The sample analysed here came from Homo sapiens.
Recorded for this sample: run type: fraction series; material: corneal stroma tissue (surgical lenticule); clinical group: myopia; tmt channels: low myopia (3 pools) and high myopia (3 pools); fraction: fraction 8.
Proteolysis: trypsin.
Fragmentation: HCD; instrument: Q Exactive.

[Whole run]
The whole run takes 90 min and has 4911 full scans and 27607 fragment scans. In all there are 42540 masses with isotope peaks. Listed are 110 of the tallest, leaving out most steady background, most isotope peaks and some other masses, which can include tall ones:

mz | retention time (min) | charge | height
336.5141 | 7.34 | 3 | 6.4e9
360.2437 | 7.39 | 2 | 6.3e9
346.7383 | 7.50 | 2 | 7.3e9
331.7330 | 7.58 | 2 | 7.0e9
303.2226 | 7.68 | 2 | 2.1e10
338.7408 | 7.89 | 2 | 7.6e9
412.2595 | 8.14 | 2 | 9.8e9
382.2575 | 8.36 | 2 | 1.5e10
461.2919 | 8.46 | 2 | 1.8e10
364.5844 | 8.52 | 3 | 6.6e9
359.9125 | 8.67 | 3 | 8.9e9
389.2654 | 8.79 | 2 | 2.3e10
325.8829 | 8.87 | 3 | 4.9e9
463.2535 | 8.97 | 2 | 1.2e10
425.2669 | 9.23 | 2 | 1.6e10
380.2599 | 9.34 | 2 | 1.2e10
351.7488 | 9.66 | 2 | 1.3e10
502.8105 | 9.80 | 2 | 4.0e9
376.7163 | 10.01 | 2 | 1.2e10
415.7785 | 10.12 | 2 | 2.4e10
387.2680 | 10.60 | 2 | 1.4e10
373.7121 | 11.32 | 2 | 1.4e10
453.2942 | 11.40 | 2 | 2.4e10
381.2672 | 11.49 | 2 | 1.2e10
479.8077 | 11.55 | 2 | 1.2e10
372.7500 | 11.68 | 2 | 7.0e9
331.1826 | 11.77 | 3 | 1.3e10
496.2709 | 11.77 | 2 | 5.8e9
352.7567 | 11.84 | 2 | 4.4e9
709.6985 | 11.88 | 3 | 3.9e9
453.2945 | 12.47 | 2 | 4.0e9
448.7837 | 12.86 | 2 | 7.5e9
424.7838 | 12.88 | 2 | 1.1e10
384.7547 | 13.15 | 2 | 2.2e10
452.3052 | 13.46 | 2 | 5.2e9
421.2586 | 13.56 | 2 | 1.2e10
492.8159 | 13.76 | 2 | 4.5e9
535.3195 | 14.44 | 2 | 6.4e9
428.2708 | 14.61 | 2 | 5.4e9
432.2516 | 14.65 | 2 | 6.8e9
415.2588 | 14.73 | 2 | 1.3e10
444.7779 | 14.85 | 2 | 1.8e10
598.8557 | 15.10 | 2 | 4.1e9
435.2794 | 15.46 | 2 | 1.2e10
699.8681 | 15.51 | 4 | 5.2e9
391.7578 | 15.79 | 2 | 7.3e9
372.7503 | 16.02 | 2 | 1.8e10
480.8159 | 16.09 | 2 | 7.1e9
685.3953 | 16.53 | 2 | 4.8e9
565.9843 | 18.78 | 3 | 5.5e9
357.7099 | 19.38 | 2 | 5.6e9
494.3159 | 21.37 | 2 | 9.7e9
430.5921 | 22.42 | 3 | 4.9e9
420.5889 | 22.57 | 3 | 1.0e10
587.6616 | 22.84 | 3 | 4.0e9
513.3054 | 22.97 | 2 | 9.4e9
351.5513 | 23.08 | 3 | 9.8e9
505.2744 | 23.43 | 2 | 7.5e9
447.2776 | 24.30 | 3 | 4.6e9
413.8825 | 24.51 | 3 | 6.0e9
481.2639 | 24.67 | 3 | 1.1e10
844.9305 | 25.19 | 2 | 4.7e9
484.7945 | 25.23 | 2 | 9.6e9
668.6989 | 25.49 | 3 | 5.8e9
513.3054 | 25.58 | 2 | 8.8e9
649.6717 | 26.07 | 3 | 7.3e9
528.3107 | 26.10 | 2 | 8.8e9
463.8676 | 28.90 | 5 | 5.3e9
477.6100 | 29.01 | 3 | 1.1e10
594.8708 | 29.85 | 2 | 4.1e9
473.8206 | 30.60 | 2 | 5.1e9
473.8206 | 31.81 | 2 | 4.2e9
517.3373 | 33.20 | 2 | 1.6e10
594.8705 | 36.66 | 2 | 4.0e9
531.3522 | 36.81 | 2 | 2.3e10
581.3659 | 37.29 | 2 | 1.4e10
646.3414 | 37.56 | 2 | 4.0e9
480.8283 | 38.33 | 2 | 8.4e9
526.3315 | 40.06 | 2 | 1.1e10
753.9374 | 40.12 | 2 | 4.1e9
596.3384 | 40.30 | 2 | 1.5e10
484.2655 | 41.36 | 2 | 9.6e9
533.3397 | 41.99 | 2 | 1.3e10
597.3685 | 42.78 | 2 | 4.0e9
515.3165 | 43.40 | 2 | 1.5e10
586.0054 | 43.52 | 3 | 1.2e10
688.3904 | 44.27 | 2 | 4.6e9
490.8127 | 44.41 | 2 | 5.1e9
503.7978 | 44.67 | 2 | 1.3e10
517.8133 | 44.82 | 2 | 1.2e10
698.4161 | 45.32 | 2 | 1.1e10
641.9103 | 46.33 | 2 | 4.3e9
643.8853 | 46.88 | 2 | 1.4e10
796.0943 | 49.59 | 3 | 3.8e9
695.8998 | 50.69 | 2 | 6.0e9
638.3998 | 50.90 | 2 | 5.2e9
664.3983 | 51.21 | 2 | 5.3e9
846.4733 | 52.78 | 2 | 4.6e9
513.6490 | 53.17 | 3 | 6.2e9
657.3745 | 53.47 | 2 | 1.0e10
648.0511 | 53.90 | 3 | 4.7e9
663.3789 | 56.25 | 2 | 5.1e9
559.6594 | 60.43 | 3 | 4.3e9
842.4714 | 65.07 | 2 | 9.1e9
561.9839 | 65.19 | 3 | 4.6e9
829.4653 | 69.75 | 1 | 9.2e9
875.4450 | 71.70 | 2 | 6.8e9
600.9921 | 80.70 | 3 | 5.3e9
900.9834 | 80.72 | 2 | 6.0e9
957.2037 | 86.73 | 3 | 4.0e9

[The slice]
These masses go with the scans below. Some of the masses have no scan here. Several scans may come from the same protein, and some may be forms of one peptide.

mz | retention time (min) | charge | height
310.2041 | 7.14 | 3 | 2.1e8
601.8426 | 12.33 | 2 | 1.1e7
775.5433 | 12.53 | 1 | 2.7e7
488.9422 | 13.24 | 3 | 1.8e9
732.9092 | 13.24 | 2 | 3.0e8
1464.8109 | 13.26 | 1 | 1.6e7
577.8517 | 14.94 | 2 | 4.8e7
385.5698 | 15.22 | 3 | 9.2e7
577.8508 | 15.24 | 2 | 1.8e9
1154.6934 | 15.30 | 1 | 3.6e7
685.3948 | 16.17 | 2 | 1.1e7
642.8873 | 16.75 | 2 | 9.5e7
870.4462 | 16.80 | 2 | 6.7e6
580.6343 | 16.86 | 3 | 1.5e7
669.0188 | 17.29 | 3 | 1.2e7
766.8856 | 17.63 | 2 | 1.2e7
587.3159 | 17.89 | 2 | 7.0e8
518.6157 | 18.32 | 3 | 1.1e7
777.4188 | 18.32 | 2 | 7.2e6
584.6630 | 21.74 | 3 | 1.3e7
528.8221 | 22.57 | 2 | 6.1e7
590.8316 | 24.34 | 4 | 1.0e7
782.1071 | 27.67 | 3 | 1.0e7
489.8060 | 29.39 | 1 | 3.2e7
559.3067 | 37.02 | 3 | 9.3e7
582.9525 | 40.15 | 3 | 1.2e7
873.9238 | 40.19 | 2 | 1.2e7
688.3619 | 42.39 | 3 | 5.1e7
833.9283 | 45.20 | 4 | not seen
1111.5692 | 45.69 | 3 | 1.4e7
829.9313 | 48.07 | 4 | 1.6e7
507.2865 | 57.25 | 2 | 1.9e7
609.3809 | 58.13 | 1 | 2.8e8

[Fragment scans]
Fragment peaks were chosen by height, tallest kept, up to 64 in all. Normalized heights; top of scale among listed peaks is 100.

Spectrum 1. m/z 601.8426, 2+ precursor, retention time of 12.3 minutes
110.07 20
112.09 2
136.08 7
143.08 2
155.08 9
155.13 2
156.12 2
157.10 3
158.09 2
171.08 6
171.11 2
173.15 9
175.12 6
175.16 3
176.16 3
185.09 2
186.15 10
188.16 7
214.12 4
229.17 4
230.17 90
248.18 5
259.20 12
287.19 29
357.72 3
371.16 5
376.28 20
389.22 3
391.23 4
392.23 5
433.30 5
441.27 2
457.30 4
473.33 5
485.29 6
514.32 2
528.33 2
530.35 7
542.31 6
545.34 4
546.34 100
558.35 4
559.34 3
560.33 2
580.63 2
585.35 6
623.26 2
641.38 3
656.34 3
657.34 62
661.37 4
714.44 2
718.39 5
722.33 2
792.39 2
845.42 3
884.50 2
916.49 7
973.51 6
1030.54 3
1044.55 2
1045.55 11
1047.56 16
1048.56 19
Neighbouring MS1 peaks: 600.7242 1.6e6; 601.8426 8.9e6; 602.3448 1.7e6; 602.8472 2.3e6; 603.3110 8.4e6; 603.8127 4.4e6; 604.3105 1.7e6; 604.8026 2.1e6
ID: [TMT6plex]-GPTGDP[Oxidation]GK[TMT6plex]
Estimated confidence: high, 90%
From: Collagen alpha-2(I) chain (COL1A2, P08123)
Peak labels:
internal P[Oxidation]G-CO 143.08
internal P[Oxidation]G 171.08
tag ion 230.17
a1 259.20
b1 287.19
internal PTGD 371.16
y1 376.28
y2 433.30
a3 457.30
b3 485.29
a4 514.32
y3-H2O 528.33
b4 542.31
y3 546.34
b5 657.34
y4 661.37
y5 718.39
y7 916.49

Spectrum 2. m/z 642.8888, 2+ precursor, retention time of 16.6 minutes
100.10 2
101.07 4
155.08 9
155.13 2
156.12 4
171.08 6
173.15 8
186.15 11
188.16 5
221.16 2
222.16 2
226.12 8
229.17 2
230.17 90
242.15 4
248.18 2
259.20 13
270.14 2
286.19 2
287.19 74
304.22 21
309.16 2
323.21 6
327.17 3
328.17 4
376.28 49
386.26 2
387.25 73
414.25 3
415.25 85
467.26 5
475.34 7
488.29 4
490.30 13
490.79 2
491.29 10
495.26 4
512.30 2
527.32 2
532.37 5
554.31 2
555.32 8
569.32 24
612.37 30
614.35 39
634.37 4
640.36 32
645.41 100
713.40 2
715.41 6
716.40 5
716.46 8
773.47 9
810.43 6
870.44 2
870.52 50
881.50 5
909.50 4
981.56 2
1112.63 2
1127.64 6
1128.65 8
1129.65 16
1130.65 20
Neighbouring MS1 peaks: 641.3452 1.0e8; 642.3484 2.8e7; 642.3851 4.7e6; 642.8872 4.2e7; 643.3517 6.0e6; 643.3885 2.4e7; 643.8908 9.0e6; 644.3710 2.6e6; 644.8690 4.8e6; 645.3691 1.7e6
ID: [TMT6plex]-GQPGAP[Oxidation]GVK[TMT6plex]
Estimated confidence: high, 90%
From: Collagen alpha-2(I) chain (COL1A2, P08123)
Peak labels:
immonium Q 101.07
internal PG 155.08
internal P[Oxidation]G 171.08
internal QP 226.12
tag ion 230.17
a1 259.20
internal P[Oxidation]GV 270.14
b1 287.19
y4++ 323.21
y1 376.28
a2 387.25
b2 415.25
y2 475.34
internal PGAP[Oxidation]GV 495.26
b3 512.30
y3 532.37
b4 569.32
a5 612.37
prec-NH3++ 634.37
b5 640.36
y4 645.41
y6 773.47
b7 810.43
y7 870.52
a8 881.50
b8 909.50
y8-NH3 981.56

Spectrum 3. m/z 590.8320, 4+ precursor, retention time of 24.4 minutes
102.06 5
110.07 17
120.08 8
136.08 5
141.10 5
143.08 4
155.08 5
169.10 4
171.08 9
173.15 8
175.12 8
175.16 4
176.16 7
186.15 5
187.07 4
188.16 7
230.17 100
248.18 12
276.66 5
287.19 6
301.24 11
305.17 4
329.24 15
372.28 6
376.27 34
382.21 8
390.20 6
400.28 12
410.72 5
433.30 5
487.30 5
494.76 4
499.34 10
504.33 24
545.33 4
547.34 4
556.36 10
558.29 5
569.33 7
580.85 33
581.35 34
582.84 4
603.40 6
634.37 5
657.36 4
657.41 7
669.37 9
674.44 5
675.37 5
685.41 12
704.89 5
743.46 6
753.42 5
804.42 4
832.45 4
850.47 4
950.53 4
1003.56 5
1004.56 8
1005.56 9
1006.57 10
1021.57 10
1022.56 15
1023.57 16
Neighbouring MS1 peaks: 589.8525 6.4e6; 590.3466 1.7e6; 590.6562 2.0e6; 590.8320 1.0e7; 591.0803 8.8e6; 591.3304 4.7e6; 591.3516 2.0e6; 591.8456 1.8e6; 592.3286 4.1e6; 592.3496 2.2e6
ID: no peptide assigned

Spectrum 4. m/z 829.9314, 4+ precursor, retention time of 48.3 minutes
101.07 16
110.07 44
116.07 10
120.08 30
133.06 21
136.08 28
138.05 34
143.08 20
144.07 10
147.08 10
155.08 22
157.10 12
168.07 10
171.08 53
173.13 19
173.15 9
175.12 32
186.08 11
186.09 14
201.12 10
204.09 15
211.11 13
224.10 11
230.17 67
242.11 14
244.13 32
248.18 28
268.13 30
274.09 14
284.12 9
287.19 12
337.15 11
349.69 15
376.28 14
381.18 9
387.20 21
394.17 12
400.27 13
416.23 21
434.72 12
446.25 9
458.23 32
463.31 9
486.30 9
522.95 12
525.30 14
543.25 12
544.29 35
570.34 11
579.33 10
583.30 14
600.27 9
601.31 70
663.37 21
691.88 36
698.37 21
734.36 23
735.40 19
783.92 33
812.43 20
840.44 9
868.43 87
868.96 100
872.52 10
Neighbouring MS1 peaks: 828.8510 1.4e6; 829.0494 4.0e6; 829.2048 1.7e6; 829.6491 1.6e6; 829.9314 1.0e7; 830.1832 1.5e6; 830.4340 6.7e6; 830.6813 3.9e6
ID: [TMT6plex]-GEQGPP[Oxidation]GPP[Oxidation]GFQGLP[Oxidation]GPSGPAGEVGK[TMT6plex]PGER
Estimated confidence: moderate, 70%
From: Collagen alpha-2(I) chain (COL1A2, P08123), if the peptide is right
Peak labels:
immonium Q 101.07
immonium F 120.08
internal P[Oxidation]G-CO 143.08
internal GP 155.08
internal VG 157.10
internal P[Oxidation]G 171.08
y1 175.12
internal QG 186.09
internal PP[Oxidation] 211.11
internal GPS-H2O 224.10
tag ion 230.17
internal GPS 242.11
internal GPP[Oxidation] 268.13
internal PGE 284.12
b1 287.19
internal P[Oxidation]GPP[Oxidation] 381.18
b2 416.23
y4 458.23
y7++ 486.30
y14+++ 522.95
internal PP[Oxidation]GFQ 543.25
b3 544.29
y9++ 579.33
b4-H2O 583.30
b4 601.31
y11++ 663.37
y12++ 691.88
b5 698.37
y13++ 735.40
y14++ 783.92
y15++ 812.43
a7 840.44
b7 868.43
y16++ 868.96
y6 872.52

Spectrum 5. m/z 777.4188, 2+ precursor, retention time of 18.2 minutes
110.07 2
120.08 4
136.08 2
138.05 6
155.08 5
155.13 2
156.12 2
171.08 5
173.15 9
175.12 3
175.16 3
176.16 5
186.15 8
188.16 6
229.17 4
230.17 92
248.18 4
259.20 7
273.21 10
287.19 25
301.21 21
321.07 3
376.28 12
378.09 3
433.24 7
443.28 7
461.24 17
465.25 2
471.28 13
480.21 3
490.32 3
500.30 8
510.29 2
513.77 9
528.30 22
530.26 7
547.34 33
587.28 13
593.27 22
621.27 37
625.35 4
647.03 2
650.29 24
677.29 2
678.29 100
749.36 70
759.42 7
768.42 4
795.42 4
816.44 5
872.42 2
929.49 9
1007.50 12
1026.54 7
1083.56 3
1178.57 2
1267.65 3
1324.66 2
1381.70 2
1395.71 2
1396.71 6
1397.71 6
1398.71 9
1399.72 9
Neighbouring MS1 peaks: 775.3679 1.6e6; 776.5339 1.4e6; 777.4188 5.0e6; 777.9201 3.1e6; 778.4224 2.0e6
ID: [TMT6plex]-GPSGPP[Oxidation]GPDGNK[TMT6plex]
Estimated confidence: high, 90%
From: Collagen alpha-2(I) chain (COL1A2, P08123)
Peak labels:
tag ion 230.17
a1 259.20
b1 287.19
y1 376.28
a3 443.28
y7++ 465.25
b3 471.28
internal PP[Oxidation]GPD 480.21
y2 490.32
a4 500.30
b4-H2O 510.29
y8++ 513.77
b4 528.30
y3 547.34
b5 625.35
y5 759.42
prec-H2O++ 768.42
b7 795.42
y6 816.44
y7 929.49
b9 1007.50
y8 1026.54
y9 1083.56
b11 1178.57
y11 1267.65

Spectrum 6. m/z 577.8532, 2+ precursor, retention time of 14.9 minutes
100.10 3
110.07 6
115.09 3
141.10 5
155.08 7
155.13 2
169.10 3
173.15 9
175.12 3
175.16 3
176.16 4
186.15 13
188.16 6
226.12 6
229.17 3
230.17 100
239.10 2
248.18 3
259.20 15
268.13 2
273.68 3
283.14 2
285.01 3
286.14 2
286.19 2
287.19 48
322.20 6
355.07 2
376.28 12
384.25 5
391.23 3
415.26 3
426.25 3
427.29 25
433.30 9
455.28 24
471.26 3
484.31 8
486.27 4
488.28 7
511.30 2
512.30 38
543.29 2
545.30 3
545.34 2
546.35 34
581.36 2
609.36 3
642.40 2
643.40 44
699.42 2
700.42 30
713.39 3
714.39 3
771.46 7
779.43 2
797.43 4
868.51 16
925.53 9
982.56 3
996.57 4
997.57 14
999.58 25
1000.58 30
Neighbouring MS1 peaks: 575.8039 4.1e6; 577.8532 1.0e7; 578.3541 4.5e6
ID: [TMT6plex]-GPAGPP[Oxidation]GK[TMT6plex]
Estimated confidence: high, 90%
From: Collagen alpha-2(I) chain (COL1A2, P08123)
Peak labels:
internal PA-CO 141.10
internal GP 155.08
internal PA 169.10
internal PAG 226.12
tag ion 230.17
a1 259.20
internal GPP[Oxidation] 268.13
b1 287.19
y4++ 322.20
y1 376.28
b2 384.25
y7-NH3++ 426.25
a3 427.29
y2 433.30
b3 455.28
a4 484.31
b4 512.30
y3 546.35
a5 581.36
b5 609.36
y4 643.40
y5 700.42
y6 771.46
b7 779.43
y7 868.51

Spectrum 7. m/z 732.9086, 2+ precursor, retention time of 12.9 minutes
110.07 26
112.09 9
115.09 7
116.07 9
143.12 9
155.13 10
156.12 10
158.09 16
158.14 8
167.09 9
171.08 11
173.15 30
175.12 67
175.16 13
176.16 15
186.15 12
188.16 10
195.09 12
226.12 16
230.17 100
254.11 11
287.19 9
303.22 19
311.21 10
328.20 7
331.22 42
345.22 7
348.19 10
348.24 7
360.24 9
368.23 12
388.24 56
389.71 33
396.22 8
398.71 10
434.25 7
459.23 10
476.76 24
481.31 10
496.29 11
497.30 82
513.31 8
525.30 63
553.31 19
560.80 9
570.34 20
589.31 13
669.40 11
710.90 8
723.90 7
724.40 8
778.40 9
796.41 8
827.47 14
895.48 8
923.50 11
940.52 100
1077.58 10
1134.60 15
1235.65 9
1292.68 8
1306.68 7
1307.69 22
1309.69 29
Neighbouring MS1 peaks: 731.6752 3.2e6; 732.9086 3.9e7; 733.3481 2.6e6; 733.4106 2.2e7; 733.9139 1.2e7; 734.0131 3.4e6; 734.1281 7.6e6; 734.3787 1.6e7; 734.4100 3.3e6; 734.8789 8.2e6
ID: [TMT6plex]-TGHP[Oxidation]GTVGPAGIR
Estimated confidence: high, 90%
From: Collagen alpha-2(I) chain (COL1A2, P08123)
Peak labels:
immonium H 110.07
immonium R-NH3 112.09
y1-NH3 158.09
internal GH-CO 167.09
internal P[Oxidation]G 171.08
y1 175.12
internal GH 195.09
internal GPA 226.12
tag ion 230.17
a1 303.22
y3-NH3 328.20
b1 331.22
y3 345.22
a2 360.24
b2 388.24
b6-H2O++ 389.71
b6++ 398.71
b8++ 476.76
y5-NH3 496.29
a3 497.30
y5 513.31
b3 525.30
y6-NH3 553.31
b10++ 560.80
y6 570.34
b11++ 589.31
y7 669.40
prec-H2O++ 723.90
prec-NH3++ 724.40
b6-H2O 778.40
b6 796.41
y9 827.47
b7 895.48
y10-NH3 923.50
y10 940.52
y11 1077.58
y12 1134.60

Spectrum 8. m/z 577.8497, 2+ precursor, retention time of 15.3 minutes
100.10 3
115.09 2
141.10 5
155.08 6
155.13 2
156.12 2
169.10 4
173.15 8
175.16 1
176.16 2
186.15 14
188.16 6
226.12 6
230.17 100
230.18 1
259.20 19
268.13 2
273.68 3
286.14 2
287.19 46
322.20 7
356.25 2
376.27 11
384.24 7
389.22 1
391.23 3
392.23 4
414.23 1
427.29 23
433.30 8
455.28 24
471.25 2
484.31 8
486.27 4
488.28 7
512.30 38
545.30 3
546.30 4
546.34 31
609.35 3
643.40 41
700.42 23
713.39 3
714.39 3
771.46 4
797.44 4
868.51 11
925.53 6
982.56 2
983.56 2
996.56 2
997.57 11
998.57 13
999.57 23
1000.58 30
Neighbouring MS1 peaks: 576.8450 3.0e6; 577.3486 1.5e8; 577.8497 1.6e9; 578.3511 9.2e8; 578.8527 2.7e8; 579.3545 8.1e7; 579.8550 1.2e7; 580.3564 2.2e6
Same precursor as scan 6 and at about the same time. The peaks in common include scan 6's b5, y1, y2, y3, y4, y4++, y5 and y7.
ID: [TMT6plex]-GPAGPP[Oxidation]GK[TMT6plex]
Estimated confidence: high, 90%
From: Collagen alpha-2(I) chain (COL1A2, P08123)
Peak labels:
internal PA-CO 141.10
internal GP 155.08
internal PA 169.10
internal PAG 226.12
tag ion 230.17
a1 259.20
internal GPP[Oxidation] 268.13
b1 287.19
y4++ 322.20
a2 356.25
y1 376.27
b2 384.24
a3 427.29
y2 433.30
b3 455.28
a4 484.31
b4 512.30
y3 546.34
b5 609.35
y4 643.40
y5 700.42
y7 868.51

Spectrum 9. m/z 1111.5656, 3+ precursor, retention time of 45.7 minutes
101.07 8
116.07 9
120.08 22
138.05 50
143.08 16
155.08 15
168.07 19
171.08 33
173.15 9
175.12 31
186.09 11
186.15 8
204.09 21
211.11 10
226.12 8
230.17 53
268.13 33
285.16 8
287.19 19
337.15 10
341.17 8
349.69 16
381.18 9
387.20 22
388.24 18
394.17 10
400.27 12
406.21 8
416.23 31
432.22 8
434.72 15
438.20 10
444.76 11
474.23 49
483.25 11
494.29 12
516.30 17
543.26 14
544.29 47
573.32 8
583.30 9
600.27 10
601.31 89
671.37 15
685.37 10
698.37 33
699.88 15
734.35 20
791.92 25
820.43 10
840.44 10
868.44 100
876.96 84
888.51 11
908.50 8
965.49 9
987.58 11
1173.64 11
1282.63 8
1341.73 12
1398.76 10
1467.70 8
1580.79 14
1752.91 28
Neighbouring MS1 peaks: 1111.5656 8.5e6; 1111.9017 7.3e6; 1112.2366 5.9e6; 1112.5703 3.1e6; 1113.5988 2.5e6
ID: [TMT6plex]-GEQGPP[Oxidation]GPP[Oxidation]GFQGLP[Oxidation]GPSGPAGEVGK[TMT6plex]P[Oxidation]GER
Estimated confidence: moderate, 75%
From: Collagen alpha-2(I) chain (COL1A2, P08123), if the peptide is right
Peak labels:
immonium Q 101.07
immonium F 120.08
internal P[Oxidation]G-CO 143.08
internal GP 155.08
internal P[Oxidation]G 171.08
y1 175.12
internal QG 186.09
internal PP[Oxidation] 211.11
internal GPA 226.12
tag ion 230.17
internal GPP[Oxidation] 268.13
b1 287.19
internal P[Oxidation]GPP[Oxidation] 381.18
a2 388.24
b2 416.23
internal P[Oxidation]GPP[Oxidation]G 438.20
y6++ 444.76
y4 474.23
y7++ 494.29
a3 516.30
internal PP[Oxidation]GFQ 543.26
b3 544.29
a4 573.32
b4-H2O 583.30
internal PP[Oxidation]GFQG 600.27
b4 601.31
y11++ 671.37
b5 698.37
y12++ 699.88
y14++ 791.92
y15++ 820.43
a7 840.44
b7 868.44
y16++ 876.96
y6 888.51
b8 965.49
y7 987.58
y9 1173.64
b11 1282.63
y11 1341.73
y12 1398.76
b13 1467.70
b14 1580.79
y16 1752.91

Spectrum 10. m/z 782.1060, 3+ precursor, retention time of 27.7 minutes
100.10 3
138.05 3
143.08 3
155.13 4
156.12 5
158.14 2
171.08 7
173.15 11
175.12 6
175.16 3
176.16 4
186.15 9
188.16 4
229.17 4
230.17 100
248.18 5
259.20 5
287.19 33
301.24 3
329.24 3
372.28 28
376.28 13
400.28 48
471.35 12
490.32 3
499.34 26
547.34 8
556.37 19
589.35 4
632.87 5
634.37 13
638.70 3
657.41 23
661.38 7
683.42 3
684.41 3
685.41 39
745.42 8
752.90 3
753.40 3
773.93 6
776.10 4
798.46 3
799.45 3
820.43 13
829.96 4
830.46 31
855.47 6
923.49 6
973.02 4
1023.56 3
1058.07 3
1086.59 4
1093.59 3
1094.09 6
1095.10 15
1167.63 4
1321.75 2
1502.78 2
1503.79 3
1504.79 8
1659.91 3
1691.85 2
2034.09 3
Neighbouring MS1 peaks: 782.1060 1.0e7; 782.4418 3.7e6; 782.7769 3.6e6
ID: [TMT6plex]-GLVGEP[Oxidation]GPAGSK[TMT6plex]GESGNK[TMT6plex]
Estimated confidence: high, 90%
From: Collagen alpha-2(I) chain (COL1A2, P08123)
Peak labels:
internal P[Oxidation]G-CO 143.08
internal P[Oxidation]G 171.08
tag ion 230.17
a1 259.20
b1 287.19
a2 372.28
y1 376.28
b2 400.28
a3 471.35
y2 490.32
b3 499.34
y3 547.34
b4 556.37
y7++ 589.35
y8++ 632.87
y4 634.37
a5 657.41
y9++ 661.38
b5 685.41
y11++ 745.42
y12++ 773.93
prec-H2O+++ 776.10
b6 798.46
y6 820.43
y13++ 830.46
b7 855.47
y15++ 923.49
y16++ 973.02
b9 1023.56
b11 1167.63
y9 1321.75
y13 1659.91

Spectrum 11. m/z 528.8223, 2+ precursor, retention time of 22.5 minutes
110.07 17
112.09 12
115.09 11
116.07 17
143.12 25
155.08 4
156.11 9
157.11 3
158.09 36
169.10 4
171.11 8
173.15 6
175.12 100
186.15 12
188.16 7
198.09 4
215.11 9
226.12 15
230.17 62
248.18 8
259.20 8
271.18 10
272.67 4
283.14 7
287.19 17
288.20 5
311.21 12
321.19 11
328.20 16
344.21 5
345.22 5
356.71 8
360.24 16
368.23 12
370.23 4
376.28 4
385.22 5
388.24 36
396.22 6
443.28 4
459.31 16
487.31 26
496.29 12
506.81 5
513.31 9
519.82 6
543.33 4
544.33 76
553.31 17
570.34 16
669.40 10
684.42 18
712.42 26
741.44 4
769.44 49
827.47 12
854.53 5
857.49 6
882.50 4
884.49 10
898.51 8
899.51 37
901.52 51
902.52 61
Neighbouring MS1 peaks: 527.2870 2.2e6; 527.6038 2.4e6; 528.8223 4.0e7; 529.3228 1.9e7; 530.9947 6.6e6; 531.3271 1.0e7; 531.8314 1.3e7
Against scan 7, this peptide measures about 408.17 Da lighter. Shared peaks include that scan's y1, y3, y5, y6 and y7. Moved by the same mass: that scan's b6 to 388.24 (b2 here), b7 to 487.31 (b3 here).
ID: [TMT6plex]-GTVGPAGIR
Estimated confidence: very high, 99%
From: Collagen alpha-2(I) chain (COL1A2, P08123)
Peak labels:
immonium R-NH3 112.09
internal GI-CO 143.12
internal GP 155.08
y1-H2O 157.11
y1-NH3 158.09
internal PA 169.10
internal GI 171.11
y1 175.12
internal GPA 226.12
tag ion 230.17
a1 259.20
y2-NH3 271.18
internal GPAG 283.14
b1 287.19
y2 288.20
y3-NH3 328.20
y3 345.22
a2 360.24
b2-H2O 370.23
b2 388.24
a3 459.31
b3 487.31
y5-NH3 496.29
y5 513.31
prec-H2O++ 519.82
b4 544.33
y6-NH3 553.31
y6 570.34
y7 669.40
a6 684.42
b6 712.42
a7 741.44
b7 769.44

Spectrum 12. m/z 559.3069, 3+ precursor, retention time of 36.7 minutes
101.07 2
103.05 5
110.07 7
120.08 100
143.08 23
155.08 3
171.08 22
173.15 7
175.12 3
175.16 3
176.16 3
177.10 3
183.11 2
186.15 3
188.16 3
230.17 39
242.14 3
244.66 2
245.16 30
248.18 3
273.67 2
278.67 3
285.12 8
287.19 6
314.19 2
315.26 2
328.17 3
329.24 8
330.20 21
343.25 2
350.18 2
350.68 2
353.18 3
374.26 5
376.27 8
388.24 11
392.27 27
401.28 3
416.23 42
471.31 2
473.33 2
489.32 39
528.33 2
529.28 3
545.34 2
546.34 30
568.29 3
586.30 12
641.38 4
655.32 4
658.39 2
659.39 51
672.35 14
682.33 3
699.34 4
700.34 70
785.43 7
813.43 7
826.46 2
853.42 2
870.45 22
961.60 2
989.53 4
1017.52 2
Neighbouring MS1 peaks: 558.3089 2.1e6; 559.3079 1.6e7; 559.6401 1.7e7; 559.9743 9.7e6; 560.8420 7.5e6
ID: [TMT6plex]-GEP[Oxidation]GNIGFP[Oxidation]GP[Oxidation]K[TMT6plex]
Estimated confidence: high, 90%
From: Collagen alpha-2(I) chain (COL1A2, P08123)
Peak labels:
immonium F 120.08
internal P[Oxidation]G-CO 143.08
internal P[Oxidation]G 171.08
tag ion 230.17
y2++ 245.16
y3++ 273.67
internal P[Oxidation]GN 285.12
b1 287.19
y4++ 330.20
y1 376.27
a2 388.24
b2 416.23
y2-H2O 471.31
y2 489.32
y3-H2O 528.33
b3 529.28
y3 546.34
b4-H2O 568.29
b4 586.30
y4-H2O 641.38
y4 659.39
a5 672.35
b5-H2O 682.33
b5 700.34
a6 785.43
b6 813.43
b7-NH3 853.42
b7 870.45
a8 989.53
b8 1017.52

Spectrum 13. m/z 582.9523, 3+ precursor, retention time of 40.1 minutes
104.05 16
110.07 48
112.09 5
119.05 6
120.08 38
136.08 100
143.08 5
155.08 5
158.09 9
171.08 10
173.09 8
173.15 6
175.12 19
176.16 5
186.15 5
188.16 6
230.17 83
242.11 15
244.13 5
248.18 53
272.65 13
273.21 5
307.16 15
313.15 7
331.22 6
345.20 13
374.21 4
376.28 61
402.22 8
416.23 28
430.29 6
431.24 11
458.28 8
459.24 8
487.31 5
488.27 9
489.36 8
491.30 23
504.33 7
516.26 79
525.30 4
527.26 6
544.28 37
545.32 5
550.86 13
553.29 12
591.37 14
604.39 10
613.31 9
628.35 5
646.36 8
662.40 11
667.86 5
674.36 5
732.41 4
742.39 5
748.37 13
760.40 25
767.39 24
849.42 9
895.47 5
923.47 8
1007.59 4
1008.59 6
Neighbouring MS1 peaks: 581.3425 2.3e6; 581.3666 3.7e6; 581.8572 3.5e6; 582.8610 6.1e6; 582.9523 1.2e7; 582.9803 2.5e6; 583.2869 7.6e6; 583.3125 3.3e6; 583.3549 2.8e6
ID: [TMT6plex]-GDGGPPGMTGFP[Oxidation]GAAGR
Estimated confidence: very high, 99%
From: Collagen alpha-2(I) chain (COL1A2, P08123)
Peak labels:
immonium M 104.05
immonium R-NH3 112.09
immonium F 120.08
y1-NH3 158.09
y1 175.12
tag ion 230.17
internal P[Oxidation]GA 242.11
y6++ 272.65
internal P[Oxidation]GAA 313.15
y4 374.21
b2 402.22
y5 431.24
b3 459.24
a4 488.27
b4 516.26
y6-NH3 527.26
y6 544.28
b5 613.31
y8 748.37
b7 767.39
y9 849.42

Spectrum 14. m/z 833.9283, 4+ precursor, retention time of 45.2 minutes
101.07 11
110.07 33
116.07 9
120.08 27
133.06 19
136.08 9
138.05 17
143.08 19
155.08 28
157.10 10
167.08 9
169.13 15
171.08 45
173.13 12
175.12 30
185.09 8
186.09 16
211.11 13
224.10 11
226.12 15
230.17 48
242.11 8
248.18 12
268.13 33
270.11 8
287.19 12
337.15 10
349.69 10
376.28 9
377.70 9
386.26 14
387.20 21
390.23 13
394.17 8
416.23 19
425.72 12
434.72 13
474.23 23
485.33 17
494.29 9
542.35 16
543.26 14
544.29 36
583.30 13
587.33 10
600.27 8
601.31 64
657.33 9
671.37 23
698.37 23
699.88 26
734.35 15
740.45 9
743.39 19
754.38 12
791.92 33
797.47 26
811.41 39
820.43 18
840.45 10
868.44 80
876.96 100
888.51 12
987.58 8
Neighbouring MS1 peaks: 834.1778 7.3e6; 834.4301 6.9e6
ID: [TMT6plex]-GEQGPP[Oxidation]GPP[Oxidation]GFQGLP[Oxidation]GPSGPAGEVGK[TMT6plex]P[Oxidation]GER
Estimated confidence: moderate, 70%
From: Collagen alpha-2(I) chain (COL1A2, P08123), if the peptide is right
Peak labels:
immonium Q 101.07
immonium F 120.08
internal P[Oxidation]G-CO 143.08
internal GP 155.08
internal VG 157.10
internal PS-H2O 167.08
internal P[Oxidation]G 171.08
y1 175.12
internal PS 185.09
internal QG 186.09
internal PP[Oxidation] 211.11
internal GPS-H2O 224.10
internal GPA 226.12
tag ion 230.17
internal GPS 242.11
internal GPP[Oxidation] 268.13
b1 287.19
b2 416.23
y4 474.23
y7++ 494.29
internal PP[Oxidation]GFQ 543.26
b3 544.29
b4-H2O 583.30
y9++ 587.33
internal PP[Oxidation]GFQG 600.27
b4 601.31
y11++ 671.37
b5 698.37
y12++ 699.88
y13++ 743.39
y14++ 791.92
y15++ 820.43
a7 840.45
b7 868.44
y16++ 876.96
y6 888.51
y7 987.58

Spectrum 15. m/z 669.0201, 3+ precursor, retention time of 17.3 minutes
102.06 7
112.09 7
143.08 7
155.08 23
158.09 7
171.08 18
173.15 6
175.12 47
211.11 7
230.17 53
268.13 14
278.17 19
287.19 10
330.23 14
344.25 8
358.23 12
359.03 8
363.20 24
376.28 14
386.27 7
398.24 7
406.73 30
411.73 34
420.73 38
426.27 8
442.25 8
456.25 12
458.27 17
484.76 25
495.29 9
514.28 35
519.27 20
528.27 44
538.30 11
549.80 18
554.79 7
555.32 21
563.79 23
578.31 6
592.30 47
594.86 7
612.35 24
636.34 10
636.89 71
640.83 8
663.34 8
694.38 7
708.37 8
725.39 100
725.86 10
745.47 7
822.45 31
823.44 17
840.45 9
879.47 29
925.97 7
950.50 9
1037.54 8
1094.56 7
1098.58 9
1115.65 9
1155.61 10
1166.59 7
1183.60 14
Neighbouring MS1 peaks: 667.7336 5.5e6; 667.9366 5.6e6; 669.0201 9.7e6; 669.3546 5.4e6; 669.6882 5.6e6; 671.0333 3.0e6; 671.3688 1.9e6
ID: [TMT6plex]-RGPNGEAGSAGPP[Oxidation]GPP[Oxidation]GLR
Estimated confidence: moderate, 75%
From: Collagen alpha-2(I) chain (COL1A2, P08123), if the peptide is right
Peak labels:
immonium E 102.06
immonium R-NH3 112.09
internal P[Oxidation]G-CO 143.08
internal GP 155.08
y1-NH3 158.09
internal P[Oxidation]G 171.08
y1 175.12
internal PP[Oxidation] 211.11
tag ion 230.17
internal GPP[Oxidation] 268.13
y5++ 278.17
y7++ 363.20
b1 386.27
y8++ 411.73
b6++ 420.73
b2-NH3 426.27
b7++ 456.25
y4 458.27
b8++ 484.76
y11++ 519.27
b9++ 528.27
y5-NH3 538.30
b10-H2O++ 554.79
y5 555.32
b10++ 563.79
b11++ 592.30
y6 612.35
b12++ 640.83
b5-NH3 694.38
y7-NH3 708.37
y7 725.39
b14++ 725.86
y8 822.45
b6 840.45
y9 879.47
y10 950.50
y11 1037.54
y12 1094.56
a11 1155.61
b11 1183.60

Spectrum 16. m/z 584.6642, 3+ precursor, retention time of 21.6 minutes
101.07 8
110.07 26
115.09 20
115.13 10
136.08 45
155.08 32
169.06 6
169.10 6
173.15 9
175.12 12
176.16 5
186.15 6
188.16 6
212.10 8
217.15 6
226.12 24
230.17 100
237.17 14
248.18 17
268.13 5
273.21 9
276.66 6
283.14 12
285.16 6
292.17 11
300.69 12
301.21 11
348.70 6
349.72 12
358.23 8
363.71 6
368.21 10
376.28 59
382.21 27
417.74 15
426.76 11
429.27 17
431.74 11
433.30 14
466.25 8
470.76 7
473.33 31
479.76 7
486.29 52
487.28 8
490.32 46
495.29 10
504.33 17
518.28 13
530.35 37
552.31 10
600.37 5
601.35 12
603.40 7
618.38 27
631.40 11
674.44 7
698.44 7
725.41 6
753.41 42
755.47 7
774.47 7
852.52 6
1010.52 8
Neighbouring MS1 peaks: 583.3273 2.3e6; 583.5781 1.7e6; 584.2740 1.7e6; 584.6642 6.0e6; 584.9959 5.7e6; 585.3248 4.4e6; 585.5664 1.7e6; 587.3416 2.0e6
ID: [TMT6plex]-GSAGPPGFPGAPGPK[TMT6plex]
Estimated confidence: very high, 98%
From: Collagen alpha-2(I) chain (COL1A2, P08123)
Peak labels:
internal AGP 226.12
tag ion 230.17
y2++ 237.17
internal GAPG 283.14
y5++ 349.72
y1 376.28
y7++ 426.76
y2 473.33
y3 530.35
y5 698.44
a7 725.41
b7 753.41
y6 755.47
y7 852.52

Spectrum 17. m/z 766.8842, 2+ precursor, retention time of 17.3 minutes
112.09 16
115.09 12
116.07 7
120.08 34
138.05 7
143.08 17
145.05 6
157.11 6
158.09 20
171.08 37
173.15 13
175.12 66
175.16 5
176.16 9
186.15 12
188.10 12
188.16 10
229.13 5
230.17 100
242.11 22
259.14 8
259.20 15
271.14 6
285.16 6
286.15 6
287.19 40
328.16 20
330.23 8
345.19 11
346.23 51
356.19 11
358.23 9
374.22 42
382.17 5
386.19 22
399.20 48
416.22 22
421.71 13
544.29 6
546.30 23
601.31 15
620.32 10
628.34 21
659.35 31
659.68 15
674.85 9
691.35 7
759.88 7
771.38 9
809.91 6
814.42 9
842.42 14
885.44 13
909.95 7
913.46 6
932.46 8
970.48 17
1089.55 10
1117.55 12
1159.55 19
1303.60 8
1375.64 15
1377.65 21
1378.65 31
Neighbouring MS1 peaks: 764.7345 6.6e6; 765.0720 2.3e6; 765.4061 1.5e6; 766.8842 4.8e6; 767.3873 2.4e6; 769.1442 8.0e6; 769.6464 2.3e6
ID: [TMT6plex]-GSP[Oxidation]GGP[Oxidation]GAAGFP[Oxidation]GAR
Estimated confidence: moderate, 75%
From: Collagen alpha-1(III) chain (COL3A1, P02461), if the peptide is right
Peak labels:
immonium R-NH3 112.09
internal AA-CO 115.09
immonium F 120.08
internal AA 143.08
y1-H2O 157.11
y1-NH3 158.09
internal P[Oxidation]G 171.08
y1 175.12
y2-NH3 229.13
tag ion 230.17
internal P[Oxidation]GA 242.11
a1 259.20
y3-NH3 286.15
b1 287.19
a2 346.23
b2 374.22
y4-NH3 399.20
y4 416.22
b4 544.29
b5 601.31
y6 620.32
y7 691.35
b7 771.38
a8 814.42
b8 842.42
b9 913.46
y10 932.46
b10 970.48
a11 1089.55
b11 1117.55
y13 1159.55

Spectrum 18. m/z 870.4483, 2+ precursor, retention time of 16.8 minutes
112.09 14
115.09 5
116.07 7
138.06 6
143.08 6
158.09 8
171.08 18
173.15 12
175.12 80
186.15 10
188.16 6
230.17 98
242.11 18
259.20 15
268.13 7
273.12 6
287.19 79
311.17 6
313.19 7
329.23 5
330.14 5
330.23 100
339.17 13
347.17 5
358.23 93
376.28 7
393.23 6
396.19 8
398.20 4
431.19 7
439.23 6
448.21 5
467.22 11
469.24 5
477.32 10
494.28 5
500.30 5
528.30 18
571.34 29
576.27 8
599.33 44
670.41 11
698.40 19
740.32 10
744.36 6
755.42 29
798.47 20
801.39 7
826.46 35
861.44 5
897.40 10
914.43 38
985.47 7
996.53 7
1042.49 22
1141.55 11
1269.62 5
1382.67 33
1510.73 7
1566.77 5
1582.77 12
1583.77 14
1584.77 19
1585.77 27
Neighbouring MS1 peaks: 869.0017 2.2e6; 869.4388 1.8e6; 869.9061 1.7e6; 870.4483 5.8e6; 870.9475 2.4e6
ID: [TMT6plex]-GAP[Oxidation]GAVGAP[Oxidation]GPAGATGDR
Estimated confidence: high, 90%
From: Collagen alpha-2(I) chain (COL1A2, P08123)
Peak labels:
immonium R-NH3 112.09
internal P[Oxidation]G-CO 143.08
y1-NH3 158.09
internal P[Oxidation]G 171.08
y1 175.12
tag ion 230.17
internal AP[Oxidation]G 242.11
a1 259.20
internal P[Oxidation]GP 268.13
y2-NH3 273.12
b1 287.19
y3-NH3 330.14
a2 330.23
internal AP[Oxidation]GP 339.17
y3 347.17
b2 358.23
internal P[Oxidation]GPAG 396.19
internal P[Oxidation]GAVG 398.20
y4-NH3 431.19
y4 448.21
internal P[Oxidation]GPAGA 467.22
internal P[Oxidation]GAVGA 469.24
a4 500.30
b4 528.30
a5 571.34
y6 576.27
b5 599.33
a6 670.41
b6 698.40
y8 744.36
b7 755.42
a8 798.47
y9 801.39
b8 826.46
prec-H2O++ 861.44
y10-NH3 897.40
y10 914.43
y11 985.47
b10 996.53
y12 1042.49
y13 1141.55
y15 1269.62
y16 1382.67

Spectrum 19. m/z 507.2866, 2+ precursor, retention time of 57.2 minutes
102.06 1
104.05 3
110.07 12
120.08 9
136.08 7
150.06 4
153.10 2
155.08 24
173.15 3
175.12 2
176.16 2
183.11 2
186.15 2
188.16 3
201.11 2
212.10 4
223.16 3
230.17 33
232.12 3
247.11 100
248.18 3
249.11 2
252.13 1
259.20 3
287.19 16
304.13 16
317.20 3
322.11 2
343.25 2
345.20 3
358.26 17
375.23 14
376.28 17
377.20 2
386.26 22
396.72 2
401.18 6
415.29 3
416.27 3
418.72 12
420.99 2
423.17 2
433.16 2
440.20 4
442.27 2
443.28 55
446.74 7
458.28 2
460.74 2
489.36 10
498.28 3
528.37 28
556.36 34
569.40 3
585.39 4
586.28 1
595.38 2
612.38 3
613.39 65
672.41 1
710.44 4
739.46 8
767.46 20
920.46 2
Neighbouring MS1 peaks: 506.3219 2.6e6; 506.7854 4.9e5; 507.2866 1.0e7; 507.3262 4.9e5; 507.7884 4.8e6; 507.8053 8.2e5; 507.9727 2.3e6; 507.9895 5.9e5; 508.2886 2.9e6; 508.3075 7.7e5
ID: [TMT6plex]-GVGLGPGPM
Estimated confidence: very high, 99%
From: Collagen alpha-2(I) chain (COL1A2, P08123)
Peak labels:
immonium M 104.05
y1 150.06
internal GP 155.08
internal GPG 212.10
tag ion 230.17
y2 247.11
internal PGP 252.13
a1 259.20
b1 287.19
y3 304.13
a2 358.26
b2 386.26
y4 401.18
a3 415.29
b3 443.28
prec-H2O++ 498.28
a4 528.37
b4 556.36
a5 585.39
b5-H2O 595.38
b5 613.39
b6 710.44
a7 739.46
b7 767.46

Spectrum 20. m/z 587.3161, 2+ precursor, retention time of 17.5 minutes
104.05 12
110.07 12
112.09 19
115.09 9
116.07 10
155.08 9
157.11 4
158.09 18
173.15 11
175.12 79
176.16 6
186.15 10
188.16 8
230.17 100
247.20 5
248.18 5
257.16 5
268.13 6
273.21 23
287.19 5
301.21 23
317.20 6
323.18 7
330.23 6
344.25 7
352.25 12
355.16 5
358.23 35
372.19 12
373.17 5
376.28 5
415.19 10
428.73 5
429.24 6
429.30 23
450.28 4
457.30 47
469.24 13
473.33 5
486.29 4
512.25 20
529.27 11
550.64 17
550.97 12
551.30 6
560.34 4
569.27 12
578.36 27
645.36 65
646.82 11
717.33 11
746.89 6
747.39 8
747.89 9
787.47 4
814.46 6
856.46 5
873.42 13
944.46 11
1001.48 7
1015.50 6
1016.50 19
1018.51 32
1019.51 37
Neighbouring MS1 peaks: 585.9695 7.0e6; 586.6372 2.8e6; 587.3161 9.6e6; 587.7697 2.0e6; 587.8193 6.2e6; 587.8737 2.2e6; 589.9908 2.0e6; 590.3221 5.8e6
ID: [TMT6plex]-AGVMGPP[Oxidation]GSR
Estimated confidence: low, 60%
From: Collagen alpha-2(I) chain (COL1A2, P08123), if the peptide is right
Peak labels:
immonium M 104.05
immonium R-NH3 112.09
internal GP 155.08
y1-H2O 157.11
y1-NH3 158.09
y1 175.12
tag ion 230.17
internal GPP[Oxidation] 268.13
a1 273.21
b1 301.21
a2 330.23
internal PP[Oxidation]GS 355.16
b2 358.23
y4-NH3 415.19
a3 429.30
b3 457.30
y5-NH3 512.25
y5 529.27
y6-NH3 569.27
b5 645.36
y7 717.33
y9 873.42

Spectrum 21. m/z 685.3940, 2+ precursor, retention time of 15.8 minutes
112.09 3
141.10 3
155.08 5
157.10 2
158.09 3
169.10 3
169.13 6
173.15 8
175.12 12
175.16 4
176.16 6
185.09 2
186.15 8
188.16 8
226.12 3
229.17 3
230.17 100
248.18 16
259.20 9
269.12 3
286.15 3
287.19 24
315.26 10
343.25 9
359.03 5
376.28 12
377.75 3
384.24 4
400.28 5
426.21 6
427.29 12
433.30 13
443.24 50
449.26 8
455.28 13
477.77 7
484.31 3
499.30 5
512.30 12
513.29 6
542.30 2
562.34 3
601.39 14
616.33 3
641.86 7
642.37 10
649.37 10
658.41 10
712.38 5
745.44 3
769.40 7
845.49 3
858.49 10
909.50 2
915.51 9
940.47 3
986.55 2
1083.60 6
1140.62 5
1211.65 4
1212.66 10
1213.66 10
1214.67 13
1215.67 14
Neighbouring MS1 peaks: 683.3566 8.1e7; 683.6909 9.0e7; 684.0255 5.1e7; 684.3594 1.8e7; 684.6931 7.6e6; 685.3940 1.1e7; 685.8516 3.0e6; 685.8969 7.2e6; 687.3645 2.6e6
ID: [TMT6plex]-GPAGP[Oxidation]SGPAGK[TMT6plex]
Estimated confidence: high, 90%
From: Collagen alpha-2(I) chain (COL1A2, P08123)
Peak labels:
internal PAG 226.12
tag ion 230.17
a1 259.20
b1 287.19
y1 376.28
b2 384.24
a3 427.29
y2 433.30
b3 455.28
a4 484.31
b4 512.30
y10++ 542.30
y4 601.39
y5 658.41
b6 712.38
y6 745.44
b7 769.40
y7 858.49
y8 915.51
y9 986.55
y10 1083.60

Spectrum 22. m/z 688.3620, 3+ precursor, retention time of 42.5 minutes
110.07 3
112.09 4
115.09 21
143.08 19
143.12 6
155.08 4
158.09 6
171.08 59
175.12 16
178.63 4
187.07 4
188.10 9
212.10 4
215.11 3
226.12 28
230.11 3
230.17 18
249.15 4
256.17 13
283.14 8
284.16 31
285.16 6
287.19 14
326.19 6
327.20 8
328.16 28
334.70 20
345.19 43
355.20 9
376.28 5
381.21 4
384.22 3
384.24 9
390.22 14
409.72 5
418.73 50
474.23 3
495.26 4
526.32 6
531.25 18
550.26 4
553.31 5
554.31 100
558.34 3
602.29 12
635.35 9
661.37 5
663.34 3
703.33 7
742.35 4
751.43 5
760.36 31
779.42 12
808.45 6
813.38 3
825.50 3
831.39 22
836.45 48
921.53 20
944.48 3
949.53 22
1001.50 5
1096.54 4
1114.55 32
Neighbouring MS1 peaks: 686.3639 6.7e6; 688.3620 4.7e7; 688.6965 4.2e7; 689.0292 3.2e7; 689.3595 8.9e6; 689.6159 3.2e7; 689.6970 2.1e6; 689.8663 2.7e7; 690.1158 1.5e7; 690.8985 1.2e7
ID: [TMT6plex]-GPP[Oxidation]GPQGLP[Oxidation]GLAGTAGEP[Oxidation]GR
Estimated confidence: moderate, 75%
From: Collagen alpha-1(III) chain (COL3A1, P02461), if the peptide is right
Peak labels:
immonium R-NH3 112.09
internal P[Oxidation]G-CO 143.08
internal GP 155.08
y1-NH3 158.09
internal P[Oxidation]G 171.08
y1 175.12
internal GE 187.07
internal AGT-H2O 212.10
y2-NH3 215.11
internal PQ 226.12
internal AGT 230.11
tag ion 230.17
internal GPQ 283.14
internal GLP[Oxidation] 284.16
b1 287.19
y3-NH3 328.16
y3 345.19
internal P[Oxidation]GLA 355.20
b2 384.24
y4 474.23
a4 526.32
y5 531.25
internal PP[Oxidation]GPQG 550.26
b4 554.31
y6 602.29
y7 703.33
y8-H2O 742.35
a6 751.43
y8 760.36
b6 779.42
a7 808.45
y9-H2O 813.38
y9 831.39
b7 836.45
a8 921.53
y10 944.48
b8 949.53
y11 1001.50
y12-H2O 1096.54
y12 1114.55

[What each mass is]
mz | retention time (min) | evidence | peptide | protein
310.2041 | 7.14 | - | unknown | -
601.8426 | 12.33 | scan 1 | [TMT6plex]-GPTGDP[Oxidation]GK[TMT6plex] | COL1A2
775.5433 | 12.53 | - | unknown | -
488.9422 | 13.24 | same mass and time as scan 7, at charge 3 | [TMT6plex]-TGHP[Oxidation]GTVGPAGIR | COL1A2
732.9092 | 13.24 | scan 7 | [TMT6plex]-TGHP[Oxidation]GTVGPAGIR | COL1A2
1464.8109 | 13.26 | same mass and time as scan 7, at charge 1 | [TMT6plex]-TGHP[Oxidation]GTVGPAGIR | COL1A2
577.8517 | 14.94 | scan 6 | [TMT6plex]-GPAGPP[Oxidation]GK[TMT6plex] | COL1A2
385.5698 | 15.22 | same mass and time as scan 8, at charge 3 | [TMT6plex]-GPAGPP[Oxidation]GK[TMT6plex] | COL1A2
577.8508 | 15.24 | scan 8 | [TMT6plex]-GPAGPP[Oxidation]GK[TMT6plex] | COL1A2
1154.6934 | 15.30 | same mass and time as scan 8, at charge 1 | [TMT6plex]-GPAGPP[Oxidation]GK[TMT6plex] | COL1A2
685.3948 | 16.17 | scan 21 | [TMT6plex]-GPAGP[Oxidation]SGPAGK[TMT6plex] | COL1A2
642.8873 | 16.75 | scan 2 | [TMT6plex]-GQPGAP[Oxidation]GVK[TMT6plex] | COL1A2
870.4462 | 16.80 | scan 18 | [TMT6plex]-GAP[Oxidation]GAVGAP[Oxidation]GPAGATGDR | COL1A2
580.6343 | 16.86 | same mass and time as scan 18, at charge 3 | [TMT6plex]-GAP[Oxidation]GAVGAP[Oxidation]GPAGATGDR | COL1A2
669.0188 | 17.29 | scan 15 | [TMT6plex]-RGPNGEAGSAGPP[Oxidation]GPP[Oxidation]GLR (uncertain) | COL1A2, if the peptide is right
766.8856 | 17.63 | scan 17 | [TMT6plex]-GSP[Oxidation]GGP[Oxidation]GAAGFP[Oxidation]GAR (uncertain) | COL3A1, if the peptide is right
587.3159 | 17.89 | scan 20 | [TMT6plex]-AGVMGPP[Oxidation]GSR (uncertain) | COL1A2, if the peptide is right
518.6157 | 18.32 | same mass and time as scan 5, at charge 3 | [TMT6plex]-GPSGPP[Oxidation]GPDGNK[TMT6plex] | COL1A2
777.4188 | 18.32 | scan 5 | [TMT6plex]-GPSGPP[Oxidation]GPDGNK[TMT6plex] | COL1A2
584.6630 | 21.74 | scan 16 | [TMT6plex]-GSAGPPGFPGAPGPK[TMT6plex] | COL1A2
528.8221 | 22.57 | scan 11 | [TMT6plex]-GTVGPAGIR | COL1A2
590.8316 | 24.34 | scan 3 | unknown | -
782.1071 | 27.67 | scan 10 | [TMT6plex]-GLVGEP[Oxidation]GPAGSK[TMT6plex]GESGNK[TMT6plex] | COL1A2
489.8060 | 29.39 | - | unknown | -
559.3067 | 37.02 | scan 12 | [TMT6plex]-GEP[Oxidation]GNIGFP[Oxidation]GP[Oxidation]K[TMT6plex] | COL1A2
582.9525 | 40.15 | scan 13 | [TMT6plex]-GDGGPPGMTGFP[Oxidation]GAAGR | COL1A2
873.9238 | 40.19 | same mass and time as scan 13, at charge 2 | [TMT6plex]-GDGGPPGMTGFP[Oxidation]GAAGR | COL1A2
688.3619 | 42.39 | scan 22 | [TMT6plex]-GPP[Oxidation]GPQGLP[Oxidation]GLAGTAGEP[Oxidation]GR (uncertain) | COL3A1, if the peptide is right
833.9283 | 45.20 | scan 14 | [TMT6plex]-GEQGPP[Oxidation]GPP[Oxidation]GFQGLP[Oxidation]GPSGPAGEVGK[TMT6plex]P[Oxidation]GER (uncertain) | COL1A2, if the peptide is right
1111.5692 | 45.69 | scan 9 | [TMT6plex]-GEQGPP[Oxidation]GPP[Oxidation]GFQGLP[Oxidation]GPSGPAGEVGK[TMT6plex]P[Oxidation]GER (uncertain) | COL1A2, if the peptide is right
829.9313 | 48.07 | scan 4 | [TMT6plex]-GEQGPP[Oxidation]GPP[Oxidation]GFQGLP[Oxidation]GPSGPAGEVGK[TMT6plex]PGER (uncertain) | COL1A2, if the peptide is right
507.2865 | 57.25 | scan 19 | [TMT6plex]-GVGLGPGPM | COL1A2
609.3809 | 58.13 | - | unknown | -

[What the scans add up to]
- Scans 1, 2, 5, 6, 7, 8, 10, 11, 12, 13, 16, 18, 19 and 21: 13 peptides of Collagen alpha-2(I) chain (COL1A2, P08123). These scans cover residues 85-93, 133-140, 190-198, 250-264, 343-360, 487-506, 610-621, 676-693, 778-794, 1054-1064 and 1068-1080 of its 1366 residues. Scans 4, 9, 14, 15 and 20 may belong here too.